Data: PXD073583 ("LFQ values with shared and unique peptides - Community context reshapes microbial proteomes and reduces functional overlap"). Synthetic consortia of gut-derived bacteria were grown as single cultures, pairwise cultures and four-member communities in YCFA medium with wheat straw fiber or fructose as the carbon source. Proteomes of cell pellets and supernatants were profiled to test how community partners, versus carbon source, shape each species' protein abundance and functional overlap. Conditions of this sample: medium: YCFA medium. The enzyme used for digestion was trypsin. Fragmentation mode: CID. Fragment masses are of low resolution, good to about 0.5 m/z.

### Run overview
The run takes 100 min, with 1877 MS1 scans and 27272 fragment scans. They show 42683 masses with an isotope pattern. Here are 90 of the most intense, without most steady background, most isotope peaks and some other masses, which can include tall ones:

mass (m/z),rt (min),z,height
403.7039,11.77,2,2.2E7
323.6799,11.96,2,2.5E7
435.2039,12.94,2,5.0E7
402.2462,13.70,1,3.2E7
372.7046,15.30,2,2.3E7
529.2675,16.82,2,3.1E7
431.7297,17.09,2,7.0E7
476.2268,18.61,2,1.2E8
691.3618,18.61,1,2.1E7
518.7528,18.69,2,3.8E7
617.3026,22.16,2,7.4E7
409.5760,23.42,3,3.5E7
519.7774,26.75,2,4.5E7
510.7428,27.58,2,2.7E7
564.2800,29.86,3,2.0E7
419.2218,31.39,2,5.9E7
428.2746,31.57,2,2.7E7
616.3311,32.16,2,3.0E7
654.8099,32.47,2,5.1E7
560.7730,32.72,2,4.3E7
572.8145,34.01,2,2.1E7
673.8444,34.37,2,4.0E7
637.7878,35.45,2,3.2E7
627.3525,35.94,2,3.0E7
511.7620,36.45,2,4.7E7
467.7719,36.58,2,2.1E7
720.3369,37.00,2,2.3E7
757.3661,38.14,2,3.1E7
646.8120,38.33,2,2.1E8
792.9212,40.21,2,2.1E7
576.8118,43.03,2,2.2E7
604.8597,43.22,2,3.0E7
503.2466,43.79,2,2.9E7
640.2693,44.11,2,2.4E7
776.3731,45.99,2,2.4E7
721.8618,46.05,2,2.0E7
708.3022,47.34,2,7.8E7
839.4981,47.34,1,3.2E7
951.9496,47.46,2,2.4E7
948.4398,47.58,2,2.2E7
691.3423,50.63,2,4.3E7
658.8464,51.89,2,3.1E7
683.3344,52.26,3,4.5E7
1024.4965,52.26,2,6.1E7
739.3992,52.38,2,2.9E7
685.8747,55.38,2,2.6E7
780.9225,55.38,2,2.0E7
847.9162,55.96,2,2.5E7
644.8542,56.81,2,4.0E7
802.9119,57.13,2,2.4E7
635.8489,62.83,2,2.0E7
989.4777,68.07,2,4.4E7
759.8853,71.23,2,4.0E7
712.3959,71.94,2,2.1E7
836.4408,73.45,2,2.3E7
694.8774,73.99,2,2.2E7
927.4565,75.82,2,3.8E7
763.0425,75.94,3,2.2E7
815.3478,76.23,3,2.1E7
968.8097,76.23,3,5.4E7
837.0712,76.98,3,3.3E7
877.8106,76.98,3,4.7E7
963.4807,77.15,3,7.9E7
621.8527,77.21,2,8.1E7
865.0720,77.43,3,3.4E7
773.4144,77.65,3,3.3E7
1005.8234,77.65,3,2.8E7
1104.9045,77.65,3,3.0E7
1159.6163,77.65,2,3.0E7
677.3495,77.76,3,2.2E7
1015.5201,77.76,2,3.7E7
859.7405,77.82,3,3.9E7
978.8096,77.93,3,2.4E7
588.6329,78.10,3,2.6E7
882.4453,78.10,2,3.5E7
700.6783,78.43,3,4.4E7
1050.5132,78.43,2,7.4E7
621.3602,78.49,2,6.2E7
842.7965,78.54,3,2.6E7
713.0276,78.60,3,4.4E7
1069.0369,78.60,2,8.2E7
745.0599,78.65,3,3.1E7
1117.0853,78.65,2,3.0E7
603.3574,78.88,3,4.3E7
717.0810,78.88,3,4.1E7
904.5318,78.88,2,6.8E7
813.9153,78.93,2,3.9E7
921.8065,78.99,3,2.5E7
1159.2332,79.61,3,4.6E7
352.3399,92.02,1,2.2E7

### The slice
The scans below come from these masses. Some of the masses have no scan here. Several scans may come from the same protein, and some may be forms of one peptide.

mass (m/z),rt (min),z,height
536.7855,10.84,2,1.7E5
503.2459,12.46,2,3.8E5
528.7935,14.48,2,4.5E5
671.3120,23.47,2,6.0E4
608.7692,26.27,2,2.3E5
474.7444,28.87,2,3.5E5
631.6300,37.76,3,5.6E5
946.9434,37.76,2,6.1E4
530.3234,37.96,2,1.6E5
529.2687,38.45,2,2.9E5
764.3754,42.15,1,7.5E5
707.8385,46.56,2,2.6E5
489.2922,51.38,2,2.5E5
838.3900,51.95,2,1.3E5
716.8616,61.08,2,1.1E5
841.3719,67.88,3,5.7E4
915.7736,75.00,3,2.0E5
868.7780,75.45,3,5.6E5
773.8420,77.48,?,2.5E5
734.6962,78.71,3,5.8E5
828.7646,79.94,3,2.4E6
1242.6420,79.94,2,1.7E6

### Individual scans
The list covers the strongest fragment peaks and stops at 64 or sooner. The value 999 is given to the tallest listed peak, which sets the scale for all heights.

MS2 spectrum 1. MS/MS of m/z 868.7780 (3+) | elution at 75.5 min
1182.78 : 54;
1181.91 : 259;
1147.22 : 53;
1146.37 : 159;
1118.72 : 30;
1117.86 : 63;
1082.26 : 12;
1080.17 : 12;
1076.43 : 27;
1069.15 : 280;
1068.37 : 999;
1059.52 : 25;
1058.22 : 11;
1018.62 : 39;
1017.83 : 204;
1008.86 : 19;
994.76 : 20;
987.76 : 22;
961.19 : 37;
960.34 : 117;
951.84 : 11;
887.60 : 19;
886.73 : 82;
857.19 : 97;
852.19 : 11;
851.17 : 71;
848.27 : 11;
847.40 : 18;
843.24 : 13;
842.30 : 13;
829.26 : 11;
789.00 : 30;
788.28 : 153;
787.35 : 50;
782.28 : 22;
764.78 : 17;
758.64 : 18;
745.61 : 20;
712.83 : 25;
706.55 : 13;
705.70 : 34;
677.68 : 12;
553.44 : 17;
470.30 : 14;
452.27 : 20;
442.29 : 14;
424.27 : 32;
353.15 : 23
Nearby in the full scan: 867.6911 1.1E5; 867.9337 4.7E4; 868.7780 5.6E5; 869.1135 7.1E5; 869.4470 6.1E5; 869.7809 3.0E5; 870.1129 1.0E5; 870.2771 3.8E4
Peak labels: 353.15: b4-H2O, 452.27: b5-H2O, 705.70: y13²⁺, 745.61: y20³⁺, 788.28: y22³⁺, 851.17: y15²⁺, 886.73: y16²⁺, 960.34: y17²⁺, 987.76: y9, 1017.83: y18²⁺, 1068.37: y19²⁺, 1117.86: y20²⁺, 1146.37: y21²⁺, 1181.91: y22²⁺
First choice: EIAGVTDFAQYGLDHPSLTIEVTK, confident, 99%
From: DUF4340 domain-containing protein (SAMN02745229_01065, A0A1M5WLP4, Butyrivibrio fibrisolvens)

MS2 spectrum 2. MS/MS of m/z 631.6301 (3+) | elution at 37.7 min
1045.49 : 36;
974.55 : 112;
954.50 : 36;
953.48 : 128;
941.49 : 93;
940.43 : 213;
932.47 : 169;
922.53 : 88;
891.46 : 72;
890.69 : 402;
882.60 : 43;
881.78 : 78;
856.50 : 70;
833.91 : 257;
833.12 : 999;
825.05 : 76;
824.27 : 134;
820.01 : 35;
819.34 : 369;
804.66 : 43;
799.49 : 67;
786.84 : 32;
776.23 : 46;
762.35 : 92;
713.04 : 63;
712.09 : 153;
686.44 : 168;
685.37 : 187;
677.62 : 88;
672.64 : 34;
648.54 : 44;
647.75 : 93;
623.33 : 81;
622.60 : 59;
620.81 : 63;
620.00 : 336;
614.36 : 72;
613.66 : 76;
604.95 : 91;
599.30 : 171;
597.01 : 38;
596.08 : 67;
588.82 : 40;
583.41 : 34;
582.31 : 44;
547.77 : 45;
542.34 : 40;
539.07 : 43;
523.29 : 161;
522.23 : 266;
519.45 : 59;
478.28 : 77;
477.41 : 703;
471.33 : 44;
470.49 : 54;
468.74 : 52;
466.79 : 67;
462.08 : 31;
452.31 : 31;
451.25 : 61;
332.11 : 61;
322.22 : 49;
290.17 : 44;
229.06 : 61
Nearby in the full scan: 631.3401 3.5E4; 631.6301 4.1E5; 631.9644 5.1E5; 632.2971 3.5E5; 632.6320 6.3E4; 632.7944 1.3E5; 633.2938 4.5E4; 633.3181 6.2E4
Peak labels: 229.06: b2, 322.22: y2, 451.25: y3, 477.41: y8²⁺, 522.23: y4, 547.77: b11²⁺, 582.31: b6-NH3, 599.30: b6 or y10²⁺, 604.95: b12²⁺, 647.75: y11²⁺, 685.37: y5, 712.09: y12²⁺, 799.49: y6, 833.12: y15²⁺, 856.50: y7, 890.69: y16²⁺, 940.43: b9, 941.49: b9+i, 953.48: y8, 954.50: y8+i
First choice: IDGGQKPDEPGNYAEFR, confident, 99%
From: Biotin carboxylase (SAMN02745229_03166, A0A1M6BJ44, Butyrivibrio fibrisolvens)

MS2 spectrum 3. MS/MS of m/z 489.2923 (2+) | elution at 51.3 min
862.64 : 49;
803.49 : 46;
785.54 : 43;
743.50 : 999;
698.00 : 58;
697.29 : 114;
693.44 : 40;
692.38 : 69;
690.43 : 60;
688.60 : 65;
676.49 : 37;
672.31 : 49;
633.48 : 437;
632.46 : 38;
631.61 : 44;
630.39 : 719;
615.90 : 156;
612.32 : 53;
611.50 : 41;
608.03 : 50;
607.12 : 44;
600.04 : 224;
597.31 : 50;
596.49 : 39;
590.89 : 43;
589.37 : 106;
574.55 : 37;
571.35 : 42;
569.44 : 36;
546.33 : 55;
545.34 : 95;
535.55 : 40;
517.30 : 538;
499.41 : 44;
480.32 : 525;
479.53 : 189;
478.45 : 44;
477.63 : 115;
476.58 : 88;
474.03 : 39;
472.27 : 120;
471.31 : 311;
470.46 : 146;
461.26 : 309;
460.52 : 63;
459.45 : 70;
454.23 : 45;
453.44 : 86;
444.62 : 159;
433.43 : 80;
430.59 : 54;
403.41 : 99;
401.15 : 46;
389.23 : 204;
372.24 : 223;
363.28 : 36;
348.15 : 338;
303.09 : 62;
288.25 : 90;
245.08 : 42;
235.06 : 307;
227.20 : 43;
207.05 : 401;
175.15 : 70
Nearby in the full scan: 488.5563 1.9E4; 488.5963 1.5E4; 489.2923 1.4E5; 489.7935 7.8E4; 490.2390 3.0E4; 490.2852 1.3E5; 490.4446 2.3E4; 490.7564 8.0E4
Peak labels: 175.15: y1, 207.05: a2, 235.06: b2, 288.25: y2, 348.15: b3, 372.24: y3-NH3 or y6²⁺, 389.23: y3, 461.26: b4, 480.32: precursor-H2O²⁺, 517.30: y4, 571.35: b5-H2O, 589.37: b5, 612.32: y5-H2O, 630.39: y5, 672.31: b6-H2O, 690.43: b6, 743.50: y6, 785.54: b7-H2O, 803.49: b7
First choice: SFLLQTIR, confident, 99%
From: Biotin carboxylase (SAMN02745229_03166, A0A1M6BJ44, Butyrivibrio fibrisolvens)

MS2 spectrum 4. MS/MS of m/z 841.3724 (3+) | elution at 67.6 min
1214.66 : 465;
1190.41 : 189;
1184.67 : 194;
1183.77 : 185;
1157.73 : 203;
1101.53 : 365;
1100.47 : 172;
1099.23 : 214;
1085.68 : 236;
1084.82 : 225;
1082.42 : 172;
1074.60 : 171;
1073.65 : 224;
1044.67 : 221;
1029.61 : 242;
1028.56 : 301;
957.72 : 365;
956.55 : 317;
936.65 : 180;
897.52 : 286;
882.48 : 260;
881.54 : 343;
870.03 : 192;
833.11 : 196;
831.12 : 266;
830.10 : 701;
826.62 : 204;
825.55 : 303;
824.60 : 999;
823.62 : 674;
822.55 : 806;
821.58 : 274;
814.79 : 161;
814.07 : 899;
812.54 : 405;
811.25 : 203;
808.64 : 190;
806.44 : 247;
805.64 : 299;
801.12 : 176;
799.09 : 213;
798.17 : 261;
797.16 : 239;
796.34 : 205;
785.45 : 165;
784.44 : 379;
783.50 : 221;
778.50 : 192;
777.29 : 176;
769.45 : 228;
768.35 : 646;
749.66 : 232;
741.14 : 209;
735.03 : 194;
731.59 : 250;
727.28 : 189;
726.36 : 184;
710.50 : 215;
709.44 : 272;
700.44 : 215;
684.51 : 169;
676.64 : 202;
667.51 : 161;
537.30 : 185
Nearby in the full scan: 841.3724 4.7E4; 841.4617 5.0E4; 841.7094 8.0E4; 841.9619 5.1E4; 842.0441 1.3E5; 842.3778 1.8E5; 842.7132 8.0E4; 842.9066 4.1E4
Peak labels: no assignments
First choice: none found

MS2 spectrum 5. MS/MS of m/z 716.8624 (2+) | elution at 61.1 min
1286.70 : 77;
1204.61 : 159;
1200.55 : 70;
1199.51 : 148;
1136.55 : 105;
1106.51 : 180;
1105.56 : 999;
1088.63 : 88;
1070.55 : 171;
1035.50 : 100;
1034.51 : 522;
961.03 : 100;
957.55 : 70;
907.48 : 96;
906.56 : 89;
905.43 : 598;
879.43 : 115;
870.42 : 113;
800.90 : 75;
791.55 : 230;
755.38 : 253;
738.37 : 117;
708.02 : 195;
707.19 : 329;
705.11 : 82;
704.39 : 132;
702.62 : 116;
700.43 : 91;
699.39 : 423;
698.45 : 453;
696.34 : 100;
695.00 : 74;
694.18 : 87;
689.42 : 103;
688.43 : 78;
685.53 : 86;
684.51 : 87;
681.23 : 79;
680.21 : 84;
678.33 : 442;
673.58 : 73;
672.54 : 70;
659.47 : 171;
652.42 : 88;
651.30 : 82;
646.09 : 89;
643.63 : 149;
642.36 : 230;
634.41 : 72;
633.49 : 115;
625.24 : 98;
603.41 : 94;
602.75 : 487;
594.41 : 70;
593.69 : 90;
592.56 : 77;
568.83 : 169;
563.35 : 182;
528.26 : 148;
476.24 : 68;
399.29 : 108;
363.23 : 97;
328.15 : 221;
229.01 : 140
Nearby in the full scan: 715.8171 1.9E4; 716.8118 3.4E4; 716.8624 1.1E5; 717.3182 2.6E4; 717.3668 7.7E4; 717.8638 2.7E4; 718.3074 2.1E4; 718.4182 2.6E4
Peak labels: 229.01: b2, 328.15: b3, 363.23: y3, 399.29: b4, 476.24: y4, 528.26: b5, 563.35: y5, 602.75: y11²⁺, 625.24: b6-NH3, 642.36: b6, 659.47: y12²⁺, 678.33: y6, 738.37: b7-NH3, 755.38: b7, 791.55: y7, 870.42: b8, 905.43: y8, 906.56: y8+i, 957.55: b9, 1034.51: y9, 1035.50: y9+i, 1070.55: b10, 1105.56: y10, 1106.51: y10+i, 1199.51: b11, 1200.55: b11+i, 1204.61: y11, 1286.70: b12
First choice: DLVAENLDSLESK, confident, 99%
From: Transposase (SAMN02745229_00573, A0A1M6EEQ9, Butyrivibrio fibrisolvens)

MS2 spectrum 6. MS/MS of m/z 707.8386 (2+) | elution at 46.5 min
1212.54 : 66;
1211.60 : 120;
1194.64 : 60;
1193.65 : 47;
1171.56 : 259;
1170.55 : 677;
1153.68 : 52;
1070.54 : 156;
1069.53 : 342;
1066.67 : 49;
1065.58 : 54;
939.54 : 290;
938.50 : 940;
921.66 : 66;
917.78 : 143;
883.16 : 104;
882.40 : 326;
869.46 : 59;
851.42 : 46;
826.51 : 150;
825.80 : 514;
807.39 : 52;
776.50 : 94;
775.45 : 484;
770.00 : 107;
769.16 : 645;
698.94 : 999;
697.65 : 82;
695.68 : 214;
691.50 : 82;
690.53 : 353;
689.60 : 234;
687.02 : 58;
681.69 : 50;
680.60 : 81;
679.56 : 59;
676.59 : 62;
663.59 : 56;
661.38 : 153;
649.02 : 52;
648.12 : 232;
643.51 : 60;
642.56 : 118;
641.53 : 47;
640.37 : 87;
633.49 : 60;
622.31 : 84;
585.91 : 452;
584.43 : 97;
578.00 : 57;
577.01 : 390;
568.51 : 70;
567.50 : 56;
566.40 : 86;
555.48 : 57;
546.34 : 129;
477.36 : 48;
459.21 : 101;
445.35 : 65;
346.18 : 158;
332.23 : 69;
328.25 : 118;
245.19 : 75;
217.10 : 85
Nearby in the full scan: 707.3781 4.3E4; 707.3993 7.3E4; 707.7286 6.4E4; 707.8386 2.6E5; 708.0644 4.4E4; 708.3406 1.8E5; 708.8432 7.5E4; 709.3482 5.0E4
Peak labels: 217.10: a2, 245.19: b2, 328.25: b3-H2O, 332.23: y3, 346.18: b3, 445.35: y4, 459.21: b4-H2O, 477.36: b4, 546.34: y5, 585.91: y10²⁺, 622.31: b5-H2O, 640.37: b5, 641.53: b5+i, 642.56: y11²⁺, 661.38: y6, 698.94: precursor-H2O²⁺, 775.45: y7, 776.50: y7+i, 851.42: b7-H2O, 869.46: b7, 938.50: y8, 939.54: y8+i, 1065.58: b9-H2O, 1069.53: y9, 1070.54: y9+i, 1153.68: y10-NH3, 1170.55: y10, 1171.56: y10+i, 1193.65: b10-H2O, 1194.64: b10-NH3, 1211.60: b10, 1212.54: b10+i
First choice: MLTMYNDTLQGK, confident, 99%
From: Biotin carboxylase (SAMN02745229_03166, A0A1M6BJ44, Butyrivibrio fibrisolvens)

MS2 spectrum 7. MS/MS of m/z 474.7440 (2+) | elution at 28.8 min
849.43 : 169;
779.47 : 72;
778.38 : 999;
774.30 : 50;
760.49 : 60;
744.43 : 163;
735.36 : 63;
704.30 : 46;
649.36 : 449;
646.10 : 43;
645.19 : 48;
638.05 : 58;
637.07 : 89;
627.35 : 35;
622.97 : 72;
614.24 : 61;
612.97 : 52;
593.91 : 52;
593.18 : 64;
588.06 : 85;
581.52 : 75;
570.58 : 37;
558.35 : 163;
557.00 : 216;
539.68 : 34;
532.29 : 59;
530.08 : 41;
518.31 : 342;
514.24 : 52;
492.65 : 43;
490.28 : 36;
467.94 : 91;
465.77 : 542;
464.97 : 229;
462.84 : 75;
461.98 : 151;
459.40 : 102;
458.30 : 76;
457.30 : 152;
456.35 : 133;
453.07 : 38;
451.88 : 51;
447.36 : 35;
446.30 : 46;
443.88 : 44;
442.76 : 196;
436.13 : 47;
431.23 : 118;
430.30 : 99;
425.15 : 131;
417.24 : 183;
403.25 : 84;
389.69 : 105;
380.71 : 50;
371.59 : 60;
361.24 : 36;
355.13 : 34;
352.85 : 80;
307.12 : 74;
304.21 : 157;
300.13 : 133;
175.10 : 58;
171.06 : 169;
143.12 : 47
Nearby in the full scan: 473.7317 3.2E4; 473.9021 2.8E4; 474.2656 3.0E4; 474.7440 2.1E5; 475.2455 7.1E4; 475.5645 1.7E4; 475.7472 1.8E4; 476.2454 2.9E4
Peak labels: 143.12: a2, 171.06: b2, 175.10: y1, 300.13: b3, 304.21: y2, 389.69: y6²⁺, 403.25: a4, 417.24: y3, 425.15: y7²⁺, 431.23: b4, 465.77: precursor-H2O²⁺, 514.24: b5-H2O, 518.31: y4, 532.29: b5, 627.35: b6-H2O, 649.36: y5, 774.30: b7, 778.38: y6, 779.47: y6+i, 849.43: y7
First choice: VAEMTIER, confident, 99%
From: Transcription termination factor Rho (rho, A0A1M5X2S2, Butyrivibrio fibrisolvens)

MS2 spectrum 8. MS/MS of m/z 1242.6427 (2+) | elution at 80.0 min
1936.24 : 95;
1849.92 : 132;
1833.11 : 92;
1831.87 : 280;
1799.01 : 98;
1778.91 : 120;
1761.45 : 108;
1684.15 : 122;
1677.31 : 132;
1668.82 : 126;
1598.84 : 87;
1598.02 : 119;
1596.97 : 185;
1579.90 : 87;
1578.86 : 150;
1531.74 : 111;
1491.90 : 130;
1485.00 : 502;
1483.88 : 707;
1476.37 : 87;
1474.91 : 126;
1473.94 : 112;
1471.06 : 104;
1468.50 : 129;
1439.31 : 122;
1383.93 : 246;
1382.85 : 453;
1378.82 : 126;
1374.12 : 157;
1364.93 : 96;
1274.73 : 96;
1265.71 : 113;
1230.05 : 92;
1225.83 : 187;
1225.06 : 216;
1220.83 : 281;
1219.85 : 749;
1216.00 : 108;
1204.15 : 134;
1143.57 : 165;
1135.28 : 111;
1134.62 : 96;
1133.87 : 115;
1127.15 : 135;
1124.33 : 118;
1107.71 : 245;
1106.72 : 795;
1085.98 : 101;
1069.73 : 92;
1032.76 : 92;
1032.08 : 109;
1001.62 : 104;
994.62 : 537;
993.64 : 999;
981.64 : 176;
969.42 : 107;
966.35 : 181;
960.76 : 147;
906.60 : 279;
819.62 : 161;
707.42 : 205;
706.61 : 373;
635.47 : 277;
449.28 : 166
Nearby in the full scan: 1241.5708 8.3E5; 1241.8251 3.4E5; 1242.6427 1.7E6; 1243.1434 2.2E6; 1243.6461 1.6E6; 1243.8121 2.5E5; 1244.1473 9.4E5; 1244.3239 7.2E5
Peak labels: 449.28: y4, 635.47: y6, 706.61: y7, 707.42: y7+i, 819.62: y8, 906.60: y9, 993.64: y10, 994.62: y10+i, 1001.62: b9, 1106.72: y11, 1107.71: y11+i, 1133.87: y21-H2O²⁺, 1219.85: y12, 1220.83: y12+i, 1265.71: b11, 1378.82: b12, 1382.85: y13, 1383.93: y13+i, 1473.94: b13-H2O, 1474.91: b13-NH3, 1483.88: y14, 1485.00: y14+i, 1491.90: b13, 1578.86: b14, 1579.90: b14+i, 1596.97: y15, 1598.02: y15+i, 1684.15: y16, 1778.91: b16, 1799.01: y17, 1849.92: b17
First choice: TVELDQDSITYLLSSLASVTSNK, confident, 99%
From: DUF4340 domain-containing protein (SAMN02745229_01065, A0A1M5WLP4, Butyrivibrio fibrisolvens)

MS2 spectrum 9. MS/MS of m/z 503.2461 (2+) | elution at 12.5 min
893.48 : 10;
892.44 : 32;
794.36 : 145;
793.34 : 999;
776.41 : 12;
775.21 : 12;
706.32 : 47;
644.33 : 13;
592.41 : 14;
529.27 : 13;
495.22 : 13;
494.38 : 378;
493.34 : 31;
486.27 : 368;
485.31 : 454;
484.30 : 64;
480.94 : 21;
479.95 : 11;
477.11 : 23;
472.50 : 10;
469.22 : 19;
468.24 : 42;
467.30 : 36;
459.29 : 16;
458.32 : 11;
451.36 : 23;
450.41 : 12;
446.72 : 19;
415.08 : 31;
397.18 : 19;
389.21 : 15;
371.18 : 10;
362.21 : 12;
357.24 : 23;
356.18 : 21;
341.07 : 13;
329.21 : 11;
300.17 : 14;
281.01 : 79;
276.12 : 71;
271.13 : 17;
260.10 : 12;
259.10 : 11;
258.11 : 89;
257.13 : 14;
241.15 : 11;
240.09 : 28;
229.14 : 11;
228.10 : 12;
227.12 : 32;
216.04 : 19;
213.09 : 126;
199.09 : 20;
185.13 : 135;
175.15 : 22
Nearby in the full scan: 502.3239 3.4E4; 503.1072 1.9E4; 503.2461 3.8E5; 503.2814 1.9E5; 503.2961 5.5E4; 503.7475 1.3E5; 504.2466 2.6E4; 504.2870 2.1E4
Peak labels: 185.13: a2, 213.09: b2, 258.11: y2-NH3, 477.11: y4, 494.38: precursor-H2O²⁺, 706.32: y6, 793.34: y7, 794.36: y7+i, 892.44: y8, 893.48: y8+i
First choice: IVSNDDSQK, confident, 99%
From: Transcription termination factor Rho (rho, A0A1M5X2S2, Butyrivibrio fibrisolvens)

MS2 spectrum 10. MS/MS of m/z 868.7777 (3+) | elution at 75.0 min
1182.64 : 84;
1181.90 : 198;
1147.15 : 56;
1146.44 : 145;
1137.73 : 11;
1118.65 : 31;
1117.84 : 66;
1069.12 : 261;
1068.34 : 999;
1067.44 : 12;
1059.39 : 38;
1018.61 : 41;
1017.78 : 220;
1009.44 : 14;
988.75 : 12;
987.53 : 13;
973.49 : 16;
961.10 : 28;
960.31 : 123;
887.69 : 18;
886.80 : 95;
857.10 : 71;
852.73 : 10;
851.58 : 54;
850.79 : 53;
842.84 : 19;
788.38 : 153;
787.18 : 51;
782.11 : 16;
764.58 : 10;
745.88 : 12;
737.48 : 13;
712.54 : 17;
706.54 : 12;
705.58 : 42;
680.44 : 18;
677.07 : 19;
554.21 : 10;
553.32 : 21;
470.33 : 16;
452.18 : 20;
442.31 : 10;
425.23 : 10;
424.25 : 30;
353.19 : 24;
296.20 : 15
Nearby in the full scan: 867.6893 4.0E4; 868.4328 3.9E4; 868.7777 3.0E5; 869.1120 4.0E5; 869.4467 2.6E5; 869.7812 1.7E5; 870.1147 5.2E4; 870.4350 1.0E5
Same precursor as scan 1 and at about the same time. Shared peaks include scan 1's y16²⁺, y17²⁺, y18²⁺, y19²⁺, y20²⁺, y21²⁺, y22²⁺ and y22³⁺.
Peak labels: 353.19: b4-H2O, 452.18: b5-H2O, 553.32: b6-H2O, 554.21: b6-H2O+i, 705.58: y13²⁺, 787.18: y14²⁺, 788.38: y22³⁺, 850.79: y15²⁺, 886.80: y16²⁺, 960.31: y17²⁺, 1017.78: y18²⁺, 1068.34: y19²⁺, 1117.84: y20²⁺, 1146.44: y21²⁺, 1181.90: y22²⁺
First choice: EIAGVTDFAQYGLDHPSLTIEVTK, confident, 99%
From: DUF4340 domain-containing protein (SAMN02745229_01065, A0A1M5WLP4, Butyrivibrio fibrisolvens)

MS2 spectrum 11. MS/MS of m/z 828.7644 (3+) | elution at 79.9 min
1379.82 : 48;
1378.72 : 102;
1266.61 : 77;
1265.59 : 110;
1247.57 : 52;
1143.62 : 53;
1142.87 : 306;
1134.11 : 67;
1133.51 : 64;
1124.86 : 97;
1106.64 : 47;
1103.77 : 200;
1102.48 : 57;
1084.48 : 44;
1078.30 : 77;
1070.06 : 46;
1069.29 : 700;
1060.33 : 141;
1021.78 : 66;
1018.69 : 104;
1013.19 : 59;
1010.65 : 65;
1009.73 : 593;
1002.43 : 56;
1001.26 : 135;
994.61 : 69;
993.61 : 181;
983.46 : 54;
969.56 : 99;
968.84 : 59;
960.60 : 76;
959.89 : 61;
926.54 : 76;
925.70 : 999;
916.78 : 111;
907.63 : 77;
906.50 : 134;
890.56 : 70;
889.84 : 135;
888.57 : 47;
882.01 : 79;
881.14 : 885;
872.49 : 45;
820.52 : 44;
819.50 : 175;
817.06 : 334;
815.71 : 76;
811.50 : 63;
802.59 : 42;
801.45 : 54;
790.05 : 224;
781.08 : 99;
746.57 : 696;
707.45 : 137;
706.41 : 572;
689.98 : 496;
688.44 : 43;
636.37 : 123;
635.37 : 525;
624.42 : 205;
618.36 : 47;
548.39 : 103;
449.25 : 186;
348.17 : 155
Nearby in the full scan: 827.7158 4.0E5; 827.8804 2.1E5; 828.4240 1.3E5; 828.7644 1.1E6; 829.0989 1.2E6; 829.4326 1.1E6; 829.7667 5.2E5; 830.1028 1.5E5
Same neutral mass as scan 8, in a different charge state and at about the same time. Shared peaks include that scan's b12, y4, y6, y7, y8, y9, y10 and y11.
Peak labels: 348.17: y3, 449.25: y4, 548.39: y5, 618.36: y6-NH3, 624.42: b11-H2O²⁺, 635.37: y6, 636.37: y6+i, 688.44: y7-H2O, 689.98: b12²⁺, 706.41: y7, 707.45: y7+i, 746.57: b13²⁺, 781.08: b14-H2O²⁺, 790.05: b14²⁺ or y15-H2O²⁺, 819.50: y8, 820.52: y8+i, 881.14: b16-H2O²⁺, 889.84: b16²⁺, 906.50: y9, 907.63: y9+i, 916.78: b17-H2O²⁺, 925.70: b17²⁺, 983.46: b9-H2O, 993.61: y10, 994.61: y10+i, 1009.73: b19-H2O²⁺, 1018.69: b19²⁺, 1021.78: y19²⁺, 1060.33: b20-H2O²⁺, 1069.29: b20²⁺, 1078.30: y20²⁺, 1084.48: b10-H2O, 1102.48: b10, 1103.77: b21-H2O²⁺, 1106.64: y11, 1142.87: y21²⁺, 1247.57: b11-H2O, 1265.59: b11, 1266.61: b11+i, 1378.72: b12, 1379.82: b12+i
First choice: TVELDQDSITYLLSSLASVTSNK, confident, 99%
From: DUF4340 domain-containing protein (SAMN02745229_01065, A0A1M5WLP4, Butyrivibrio fibrisolvens)

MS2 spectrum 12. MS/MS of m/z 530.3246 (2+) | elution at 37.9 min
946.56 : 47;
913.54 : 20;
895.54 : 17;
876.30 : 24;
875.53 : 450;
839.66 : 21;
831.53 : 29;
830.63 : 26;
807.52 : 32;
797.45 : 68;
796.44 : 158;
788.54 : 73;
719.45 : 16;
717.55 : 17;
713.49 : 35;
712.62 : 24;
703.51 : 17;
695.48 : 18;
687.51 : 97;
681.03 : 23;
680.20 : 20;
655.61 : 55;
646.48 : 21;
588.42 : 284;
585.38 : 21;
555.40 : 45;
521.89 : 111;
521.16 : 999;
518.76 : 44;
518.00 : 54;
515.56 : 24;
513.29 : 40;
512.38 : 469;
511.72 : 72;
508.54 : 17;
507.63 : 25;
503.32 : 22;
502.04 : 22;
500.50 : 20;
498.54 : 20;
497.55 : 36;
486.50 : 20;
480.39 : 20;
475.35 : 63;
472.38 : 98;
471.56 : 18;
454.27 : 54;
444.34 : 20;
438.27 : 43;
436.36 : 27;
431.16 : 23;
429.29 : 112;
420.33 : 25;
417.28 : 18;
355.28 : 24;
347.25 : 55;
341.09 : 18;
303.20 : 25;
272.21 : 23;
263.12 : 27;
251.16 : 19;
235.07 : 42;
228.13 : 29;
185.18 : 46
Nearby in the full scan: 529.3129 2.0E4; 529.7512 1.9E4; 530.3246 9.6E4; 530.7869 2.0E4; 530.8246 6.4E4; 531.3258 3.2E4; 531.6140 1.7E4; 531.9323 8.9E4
Peak labels: 185.18: b2, 272.21: b3, 347.25: y3, 355.28: b4-H2O, 429.29: y8-H2O²⁺, 438.27: y8²⁺, 454.27: b5-H2O, 472.38: b5, 475.35: y4, 521.16: precursor-H2O²⁺, 585.38: b6, 588.42: y5, 687.51: y6, 695.48: b7-H2O, 713.49: b7, 788.54: y7, 875.53: y8, 895.54: b9-H2O, 913.54: b9, 946.56: y9
First choice: IASTVIQSLK, confident, 99%
From: Biotin carboxylase (SAMN02745229_03166, A0A1M6BJ44, Butyrivibrio fibrisolvens)

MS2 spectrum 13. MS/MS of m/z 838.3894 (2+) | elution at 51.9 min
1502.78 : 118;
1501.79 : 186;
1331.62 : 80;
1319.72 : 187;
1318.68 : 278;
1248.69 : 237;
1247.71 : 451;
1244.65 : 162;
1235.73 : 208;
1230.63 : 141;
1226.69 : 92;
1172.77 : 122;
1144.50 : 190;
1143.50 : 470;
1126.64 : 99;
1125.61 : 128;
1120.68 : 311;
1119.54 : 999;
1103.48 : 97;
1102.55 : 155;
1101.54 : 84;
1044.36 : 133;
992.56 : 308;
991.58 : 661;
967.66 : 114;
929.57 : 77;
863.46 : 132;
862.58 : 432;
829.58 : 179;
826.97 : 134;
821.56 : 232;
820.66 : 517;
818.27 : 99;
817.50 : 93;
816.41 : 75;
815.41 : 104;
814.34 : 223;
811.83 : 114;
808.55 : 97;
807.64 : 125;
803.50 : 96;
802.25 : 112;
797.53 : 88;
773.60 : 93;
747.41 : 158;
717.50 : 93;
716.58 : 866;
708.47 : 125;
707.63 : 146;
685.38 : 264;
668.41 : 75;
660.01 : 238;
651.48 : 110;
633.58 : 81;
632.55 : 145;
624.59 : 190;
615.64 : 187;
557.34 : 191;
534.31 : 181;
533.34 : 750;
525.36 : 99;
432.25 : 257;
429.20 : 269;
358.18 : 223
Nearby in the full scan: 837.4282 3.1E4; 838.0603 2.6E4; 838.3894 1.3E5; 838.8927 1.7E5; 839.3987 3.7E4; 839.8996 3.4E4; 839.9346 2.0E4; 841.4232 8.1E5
Peak labels: 358.18: b3, 429.20: b4, 432.25: y4, 533.34: y5, 534.31: y5+i, 557.34: b5, 624.59: y11²⁺, 632.55: y6, 660.01: y12²⁺, 668.41: b6-NH3, 685.38: b6, 716.58: y13²⁺, 747.41: y7, 814.34: b7, 815.41: b7+i, 829.58: precursor-H2O²⁺, 862.58: y8, 863.46: y8+i, 929.57: b8, 991.58: y9, 992.56: y9+i, 1044.36: b9, 1101.54: y10-H2O, 1102.55: y10-NH3, 1103.48: y10-NH3+i, 1119.54: y10, 1120.68: y10+i, 1143.50: b10, 1144.50: b10+i, 1230.63: y11-NH3, 1244.65: b11, 1247.71: y11, 1248.69: y11+i, 1318.68: y12, 1319.72: y12+i, 1331.62: b12, 1501.79: b14, 1502.78: b14+i
First choice: DELAQQEDDVTSGLR, confident, 99%
From: Biotin carboxylase (SAMN02745229_03166, A0A1M6BJ44, Butyrivibrio fibrisolvens)

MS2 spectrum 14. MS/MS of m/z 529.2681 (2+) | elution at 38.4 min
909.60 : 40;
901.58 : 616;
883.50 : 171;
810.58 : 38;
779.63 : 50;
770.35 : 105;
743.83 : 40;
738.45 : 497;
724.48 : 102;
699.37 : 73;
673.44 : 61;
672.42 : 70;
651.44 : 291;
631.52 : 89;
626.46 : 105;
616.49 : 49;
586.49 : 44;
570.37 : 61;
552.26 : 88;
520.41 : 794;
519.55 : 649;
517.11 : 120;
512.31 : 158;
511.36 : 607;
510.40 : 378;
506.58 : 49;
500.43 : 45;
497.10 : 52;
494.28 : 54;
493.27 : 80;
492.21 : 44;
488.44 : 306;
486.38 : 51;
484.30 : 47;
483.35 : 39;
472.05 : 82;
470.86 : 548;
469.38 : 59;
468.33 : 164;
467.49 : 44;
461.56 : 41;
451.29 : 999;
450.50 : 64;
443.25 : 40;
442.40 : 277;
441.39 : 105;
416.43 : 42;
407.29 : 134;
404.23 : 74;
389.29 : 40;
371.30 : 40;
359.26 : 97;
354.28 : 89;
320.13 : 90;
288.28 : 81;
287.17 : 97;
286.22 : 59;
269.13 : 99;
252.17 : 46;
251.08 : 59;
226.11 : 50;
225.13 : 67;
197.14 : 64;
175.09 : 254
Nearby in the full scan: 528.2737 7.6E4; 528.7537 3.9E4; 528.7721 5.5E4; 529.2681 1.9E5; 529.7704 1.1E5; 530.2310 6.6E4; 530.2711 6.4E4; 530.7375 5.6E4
Peak labels: 175.09: y1, 320.13: b3, 359.26: y3, 389.29: b4-H2O, 407.29: b4, 451.29: y7²⁺, 488.44: y4, 520.41: precursor-H2O²⁺, 552.26: b5-H2O, 570.37: b5, 651.44: y5, 699.37: b6, 738.45: y6, 770.35: b7, 883.50: b8, 901.58: y7
First choice: GVYSYEALR, confident, 99%
From: Biotin carboxylase (SAMN02745229_03166, A0A1M6BJ44, Butyrivibrio fibrisolvens)

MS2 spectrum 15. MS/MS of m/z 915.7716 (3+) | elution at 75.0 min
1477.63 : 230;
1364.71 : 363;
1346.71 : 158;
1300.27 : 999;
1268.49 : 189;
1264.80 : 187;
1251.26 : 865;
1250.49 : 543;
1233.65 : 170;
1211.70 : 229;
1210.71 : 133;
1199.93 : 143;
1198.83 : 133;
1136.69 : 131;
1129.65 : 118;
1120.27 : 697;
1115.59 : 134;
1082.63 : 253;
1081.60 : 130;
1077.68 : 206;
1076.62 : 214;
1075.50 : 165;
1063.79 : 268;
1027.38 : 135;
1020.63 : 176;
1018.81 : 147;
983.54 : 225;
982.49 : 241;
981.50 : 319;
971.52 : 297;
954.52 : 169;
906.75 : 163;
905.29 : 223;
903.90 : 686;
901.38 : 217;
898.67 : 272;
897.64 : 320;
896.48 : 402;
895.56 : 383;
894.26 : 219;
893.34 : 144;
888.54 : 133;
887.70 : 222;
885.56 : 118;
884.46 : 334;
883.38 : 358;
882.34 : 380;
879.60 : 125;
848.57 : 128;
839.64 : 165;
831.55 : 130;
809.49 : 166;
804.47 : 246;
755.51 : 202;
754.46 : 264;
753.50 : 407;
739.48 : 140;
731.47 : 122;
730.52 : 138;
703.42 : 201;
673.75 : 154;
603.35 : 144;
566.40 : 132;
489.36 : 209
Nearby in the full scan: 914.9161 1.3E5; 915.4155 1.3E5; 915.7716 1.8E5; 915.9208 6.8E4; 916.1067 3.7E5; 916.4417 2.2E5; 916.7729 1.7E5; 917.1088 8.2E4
Peak labels: 489.36: y4, 673.75: b12-H2O²⁺, 703.42: y6, 730.52: b13-H2O²⁺, 804.47: y7, 905.29: y8, 971.52: b17²⁺, 1020.63: y9, 1120.27: b20-H2O²⁺, 1250.49: b22²⁺, 1268.49: y11, 1300.27: b23²⁺, 1364.71: b12, 1477.63: b13
First choice: VAEDQLTDDYTILTM[Oxidation]DTTTINEVK, fairly confident, 90%
From: DUF4340 domain-containing protein (SAMN02745229_01065, A0A1M5WLP4, Butyrivibrio fibrisolvens)

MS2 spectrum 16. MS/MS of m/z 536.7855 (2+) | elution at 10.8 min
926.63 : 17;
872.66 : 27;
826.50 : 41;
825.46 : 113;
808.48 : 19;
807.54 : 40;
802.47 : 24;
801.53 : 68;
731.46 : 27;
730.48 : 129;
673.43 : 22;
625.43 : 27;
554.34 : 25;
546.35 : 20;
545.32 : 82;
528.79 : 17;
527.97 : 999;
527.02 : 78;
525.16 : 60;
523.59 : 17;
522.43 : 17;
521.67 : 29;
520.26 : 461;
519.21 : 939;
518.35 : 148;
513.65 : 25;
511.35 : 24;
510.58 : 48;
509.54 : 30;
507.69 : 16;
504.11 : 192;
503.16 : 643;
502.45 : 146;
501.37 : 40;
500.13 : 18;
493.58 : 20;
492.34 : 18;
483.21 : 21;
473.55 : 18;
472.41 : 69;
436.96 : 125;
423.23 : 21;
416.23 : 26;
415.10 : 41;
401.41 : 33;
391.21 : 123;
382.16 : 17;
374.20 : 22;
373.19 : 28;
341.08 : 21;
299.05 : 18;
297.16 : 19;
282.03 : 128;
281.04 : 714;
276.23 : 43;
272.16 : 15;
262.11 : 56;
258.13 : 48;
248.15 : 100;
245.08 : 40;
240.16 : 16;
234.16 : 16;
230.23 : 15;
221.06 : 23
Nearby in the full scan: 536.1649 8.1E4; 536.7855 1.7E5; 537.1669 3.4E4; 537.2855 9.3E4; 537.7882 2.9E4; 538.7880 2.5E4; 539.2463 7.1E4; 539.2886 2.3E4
Peak labels: 248.15: y2, 401.41: y8²⁺, 436.96: y9²⁺, 472.41: y10²⁺, 527.97: precursor-H2O²⁺, 545.32: y5, 546.35: y5+i, 625.43: b7, 673.43: y6, 730.48: y7, 731.46: y7+i, 801.53: y8, 802.47: y8+i, 807.54: b9-H2O, 825.46: b9, 826.50: b9+i, 872.66: y9
First choice: EAAAGKPAETK, confident, 99%
From: Transcription termination factor Rho (rho, A0A1M5X2S2, Butyrivibrio fibrisolvens)

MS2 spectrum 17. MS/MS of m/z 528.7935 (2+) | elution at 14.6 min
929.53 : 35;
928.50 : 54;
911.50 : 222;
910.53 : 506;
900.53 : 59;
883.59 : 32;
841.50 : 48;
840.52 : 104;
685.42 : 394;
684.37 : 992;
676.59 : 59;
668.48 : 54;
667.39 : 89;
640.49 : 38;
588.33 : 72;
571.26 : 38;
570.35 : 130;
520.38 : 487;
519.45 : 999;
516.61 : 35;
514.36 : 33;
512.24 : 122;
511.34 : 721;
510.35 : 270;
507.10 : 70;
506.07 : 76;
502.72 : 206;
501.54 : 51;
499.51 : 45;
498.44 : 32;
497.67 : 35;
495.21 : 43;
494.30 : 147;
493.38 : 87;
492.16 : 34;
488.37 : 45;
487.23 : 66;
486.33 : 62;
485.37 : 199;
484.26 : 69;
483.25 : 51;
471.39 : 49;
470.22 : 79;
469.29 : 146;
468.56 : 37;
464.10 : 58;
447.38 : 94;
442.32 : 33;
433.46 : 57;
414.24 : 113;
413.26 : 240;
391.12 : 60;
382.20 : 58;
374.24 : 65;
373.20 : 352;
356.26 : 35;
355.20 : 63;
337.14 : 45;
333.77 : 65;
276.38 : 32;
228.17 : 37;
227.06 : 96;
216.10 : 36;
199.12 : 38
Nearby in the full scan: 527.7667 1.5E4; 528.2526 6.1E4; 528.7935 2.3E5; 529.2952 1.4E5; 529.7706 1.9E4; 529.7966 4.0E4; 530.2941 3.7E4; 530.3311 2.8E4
Peak labels: no assignments
First choice: unassigned

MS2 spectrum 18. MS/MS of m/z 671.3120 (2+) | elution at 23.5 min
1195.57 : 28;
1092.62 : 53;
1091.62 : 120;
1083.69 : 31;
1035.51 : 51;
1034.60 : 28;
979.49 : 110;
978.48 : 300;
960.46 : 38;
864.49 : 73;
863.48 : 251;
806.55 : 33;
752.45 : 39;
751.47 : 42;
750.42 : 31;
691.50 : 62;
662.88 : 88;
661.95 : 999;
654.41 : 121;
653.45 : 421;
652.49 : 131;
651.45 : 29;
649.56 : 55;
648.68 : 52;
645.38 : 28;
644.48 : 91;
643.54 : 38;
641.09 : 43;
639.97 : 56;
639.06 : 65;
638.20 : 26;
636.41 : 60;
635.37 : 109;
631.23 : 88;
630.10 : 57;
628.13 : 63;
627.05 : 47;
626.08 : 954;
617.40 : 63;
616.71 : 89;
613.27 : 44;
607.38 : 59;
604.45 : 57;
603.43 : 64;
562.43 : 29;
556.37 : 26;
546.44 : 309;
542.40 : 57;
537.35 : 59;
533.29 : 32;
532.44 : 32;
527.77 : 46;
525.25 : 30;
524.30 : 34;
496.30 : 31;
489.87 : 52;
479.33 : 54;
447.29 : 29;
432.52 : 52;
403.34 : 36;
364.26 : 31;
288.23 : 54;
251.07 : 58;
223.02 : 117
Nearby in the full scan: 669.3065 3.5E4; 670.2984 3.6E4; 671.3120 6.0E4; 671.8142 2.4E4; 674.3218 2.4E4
Peak labels: 223.02: a2, 251.07: b2, 364.26: b3, 447.29: y4, 479.33: b4, 546.44: y10²⁺, 562.43: y5, 651.45: b6, 661.95: precursor-H2O²⁺, 691.50: y6, 806.55: y7, 863.48: y8, 864.49: y8+i, 960.46: y9-H2O, 978.48: y9, 979.49: y9+i, 1091.62: y10, 1092.62: y10+i, 1195.57: b11
First choice: SYIDGDEDTKAK, confident, 99%
From: Biotin carboxylase (SAMN02745229_03166, A0A1M6BJ44, Butyrivibrio fibrisolvens)

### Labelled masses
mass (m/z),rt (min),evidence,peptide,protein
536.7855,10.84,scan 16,EAAAGKPAETK,rho
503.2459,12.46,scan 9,IVSNDDSQK,rho
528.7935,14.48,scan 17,not assigned,-
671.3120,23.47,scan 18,SYIDGDEDTKAK,Biotin carboxylase (A0A1M6BJ44)
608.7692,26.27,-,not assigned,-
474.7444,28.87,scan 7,VAEMTIER,rho
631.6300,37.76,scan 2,IDGGQKPDEPGNYAEFR,Biotin carboxylase (A0A1M6BJ44)
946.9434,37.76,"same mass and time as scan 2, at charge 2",IDGGQKPDEPGNYAEFR,Biotin carboxylase (A0A1M6BJ44)
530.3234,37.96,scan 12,IASTVIQSLK,Biotin carboxylase (A0A1M6BJ44)
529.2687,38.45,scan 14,GVYSYEALR,Biotin carboxylase (A0A1M6BJ44)
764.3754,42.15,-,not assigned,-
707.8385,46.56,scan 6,MLTMYNDTLQGK,Biotin carboxylase (A0A1M6BJ44)
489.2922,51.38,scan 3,SFLLQTIR,Biotin carboxylase (A0A1M6BJ44)
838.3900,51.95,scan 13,DELAQQEDDVTSGLR,Biotin carboxylase (A0A1M6BJ44)
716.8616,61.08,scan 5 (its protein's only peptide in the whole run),DLVAENLDSLESK,Transposase (A0A1M6EEQ9) (rests on one peptide)
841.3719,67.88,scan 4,not assigned,-
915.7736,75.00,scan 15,VAEDQLTDDYTILTM[Oxidation]DTTTINEVK,DUF4340 domain-containing protein (A0A1M5WLP4)
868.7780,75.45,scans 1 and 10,EIAGVTDFAQYGLDHPSLTIEVTK,DUF4340 domain-containing protein (A0A1M5WLP4)
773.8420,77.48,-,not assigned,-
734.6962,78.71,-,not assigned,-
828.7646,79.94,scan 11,TVELDQDSITYLLSSLASVTSNK,DUF4340 domain-containing protein (A0A1M5WLP4)
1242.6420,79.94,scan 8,TVELDQDSITYLLSSLASVTSNK,DUF4340 domain-containing protein (A0A1M5WLP4)

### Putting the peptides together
- Scans 1, 8, 10, 11 and 15: 3 peptides of DUF4340 domain-containing protein (SAMN02745229_01065, A0A1M5WLP4, Butyrivibrio fibrisolvens). These scans cover residues 32-55 and 183-229 of its 336 residues.
- Scans 2, 3, 6, 12, 13, 14 and 18: 7 peptides of Biotin carboxylase (SAMN02745229_03166, A0A1M6BJ44, Butyrivibrio fibrisolvens). These scans cover residues 15-24, 73-80, 191-202, 277-288, 309-317 and 429-460 of its 461 residues.
- Scans 7, 9 and 16: 3 peptides of Transcription termination factor Rho (rho, A0A1M5X2S2, Butyrivibrio fibrisolvens). These scans cover residues 44-54, 73-81 and 340-347 of its 519 residues.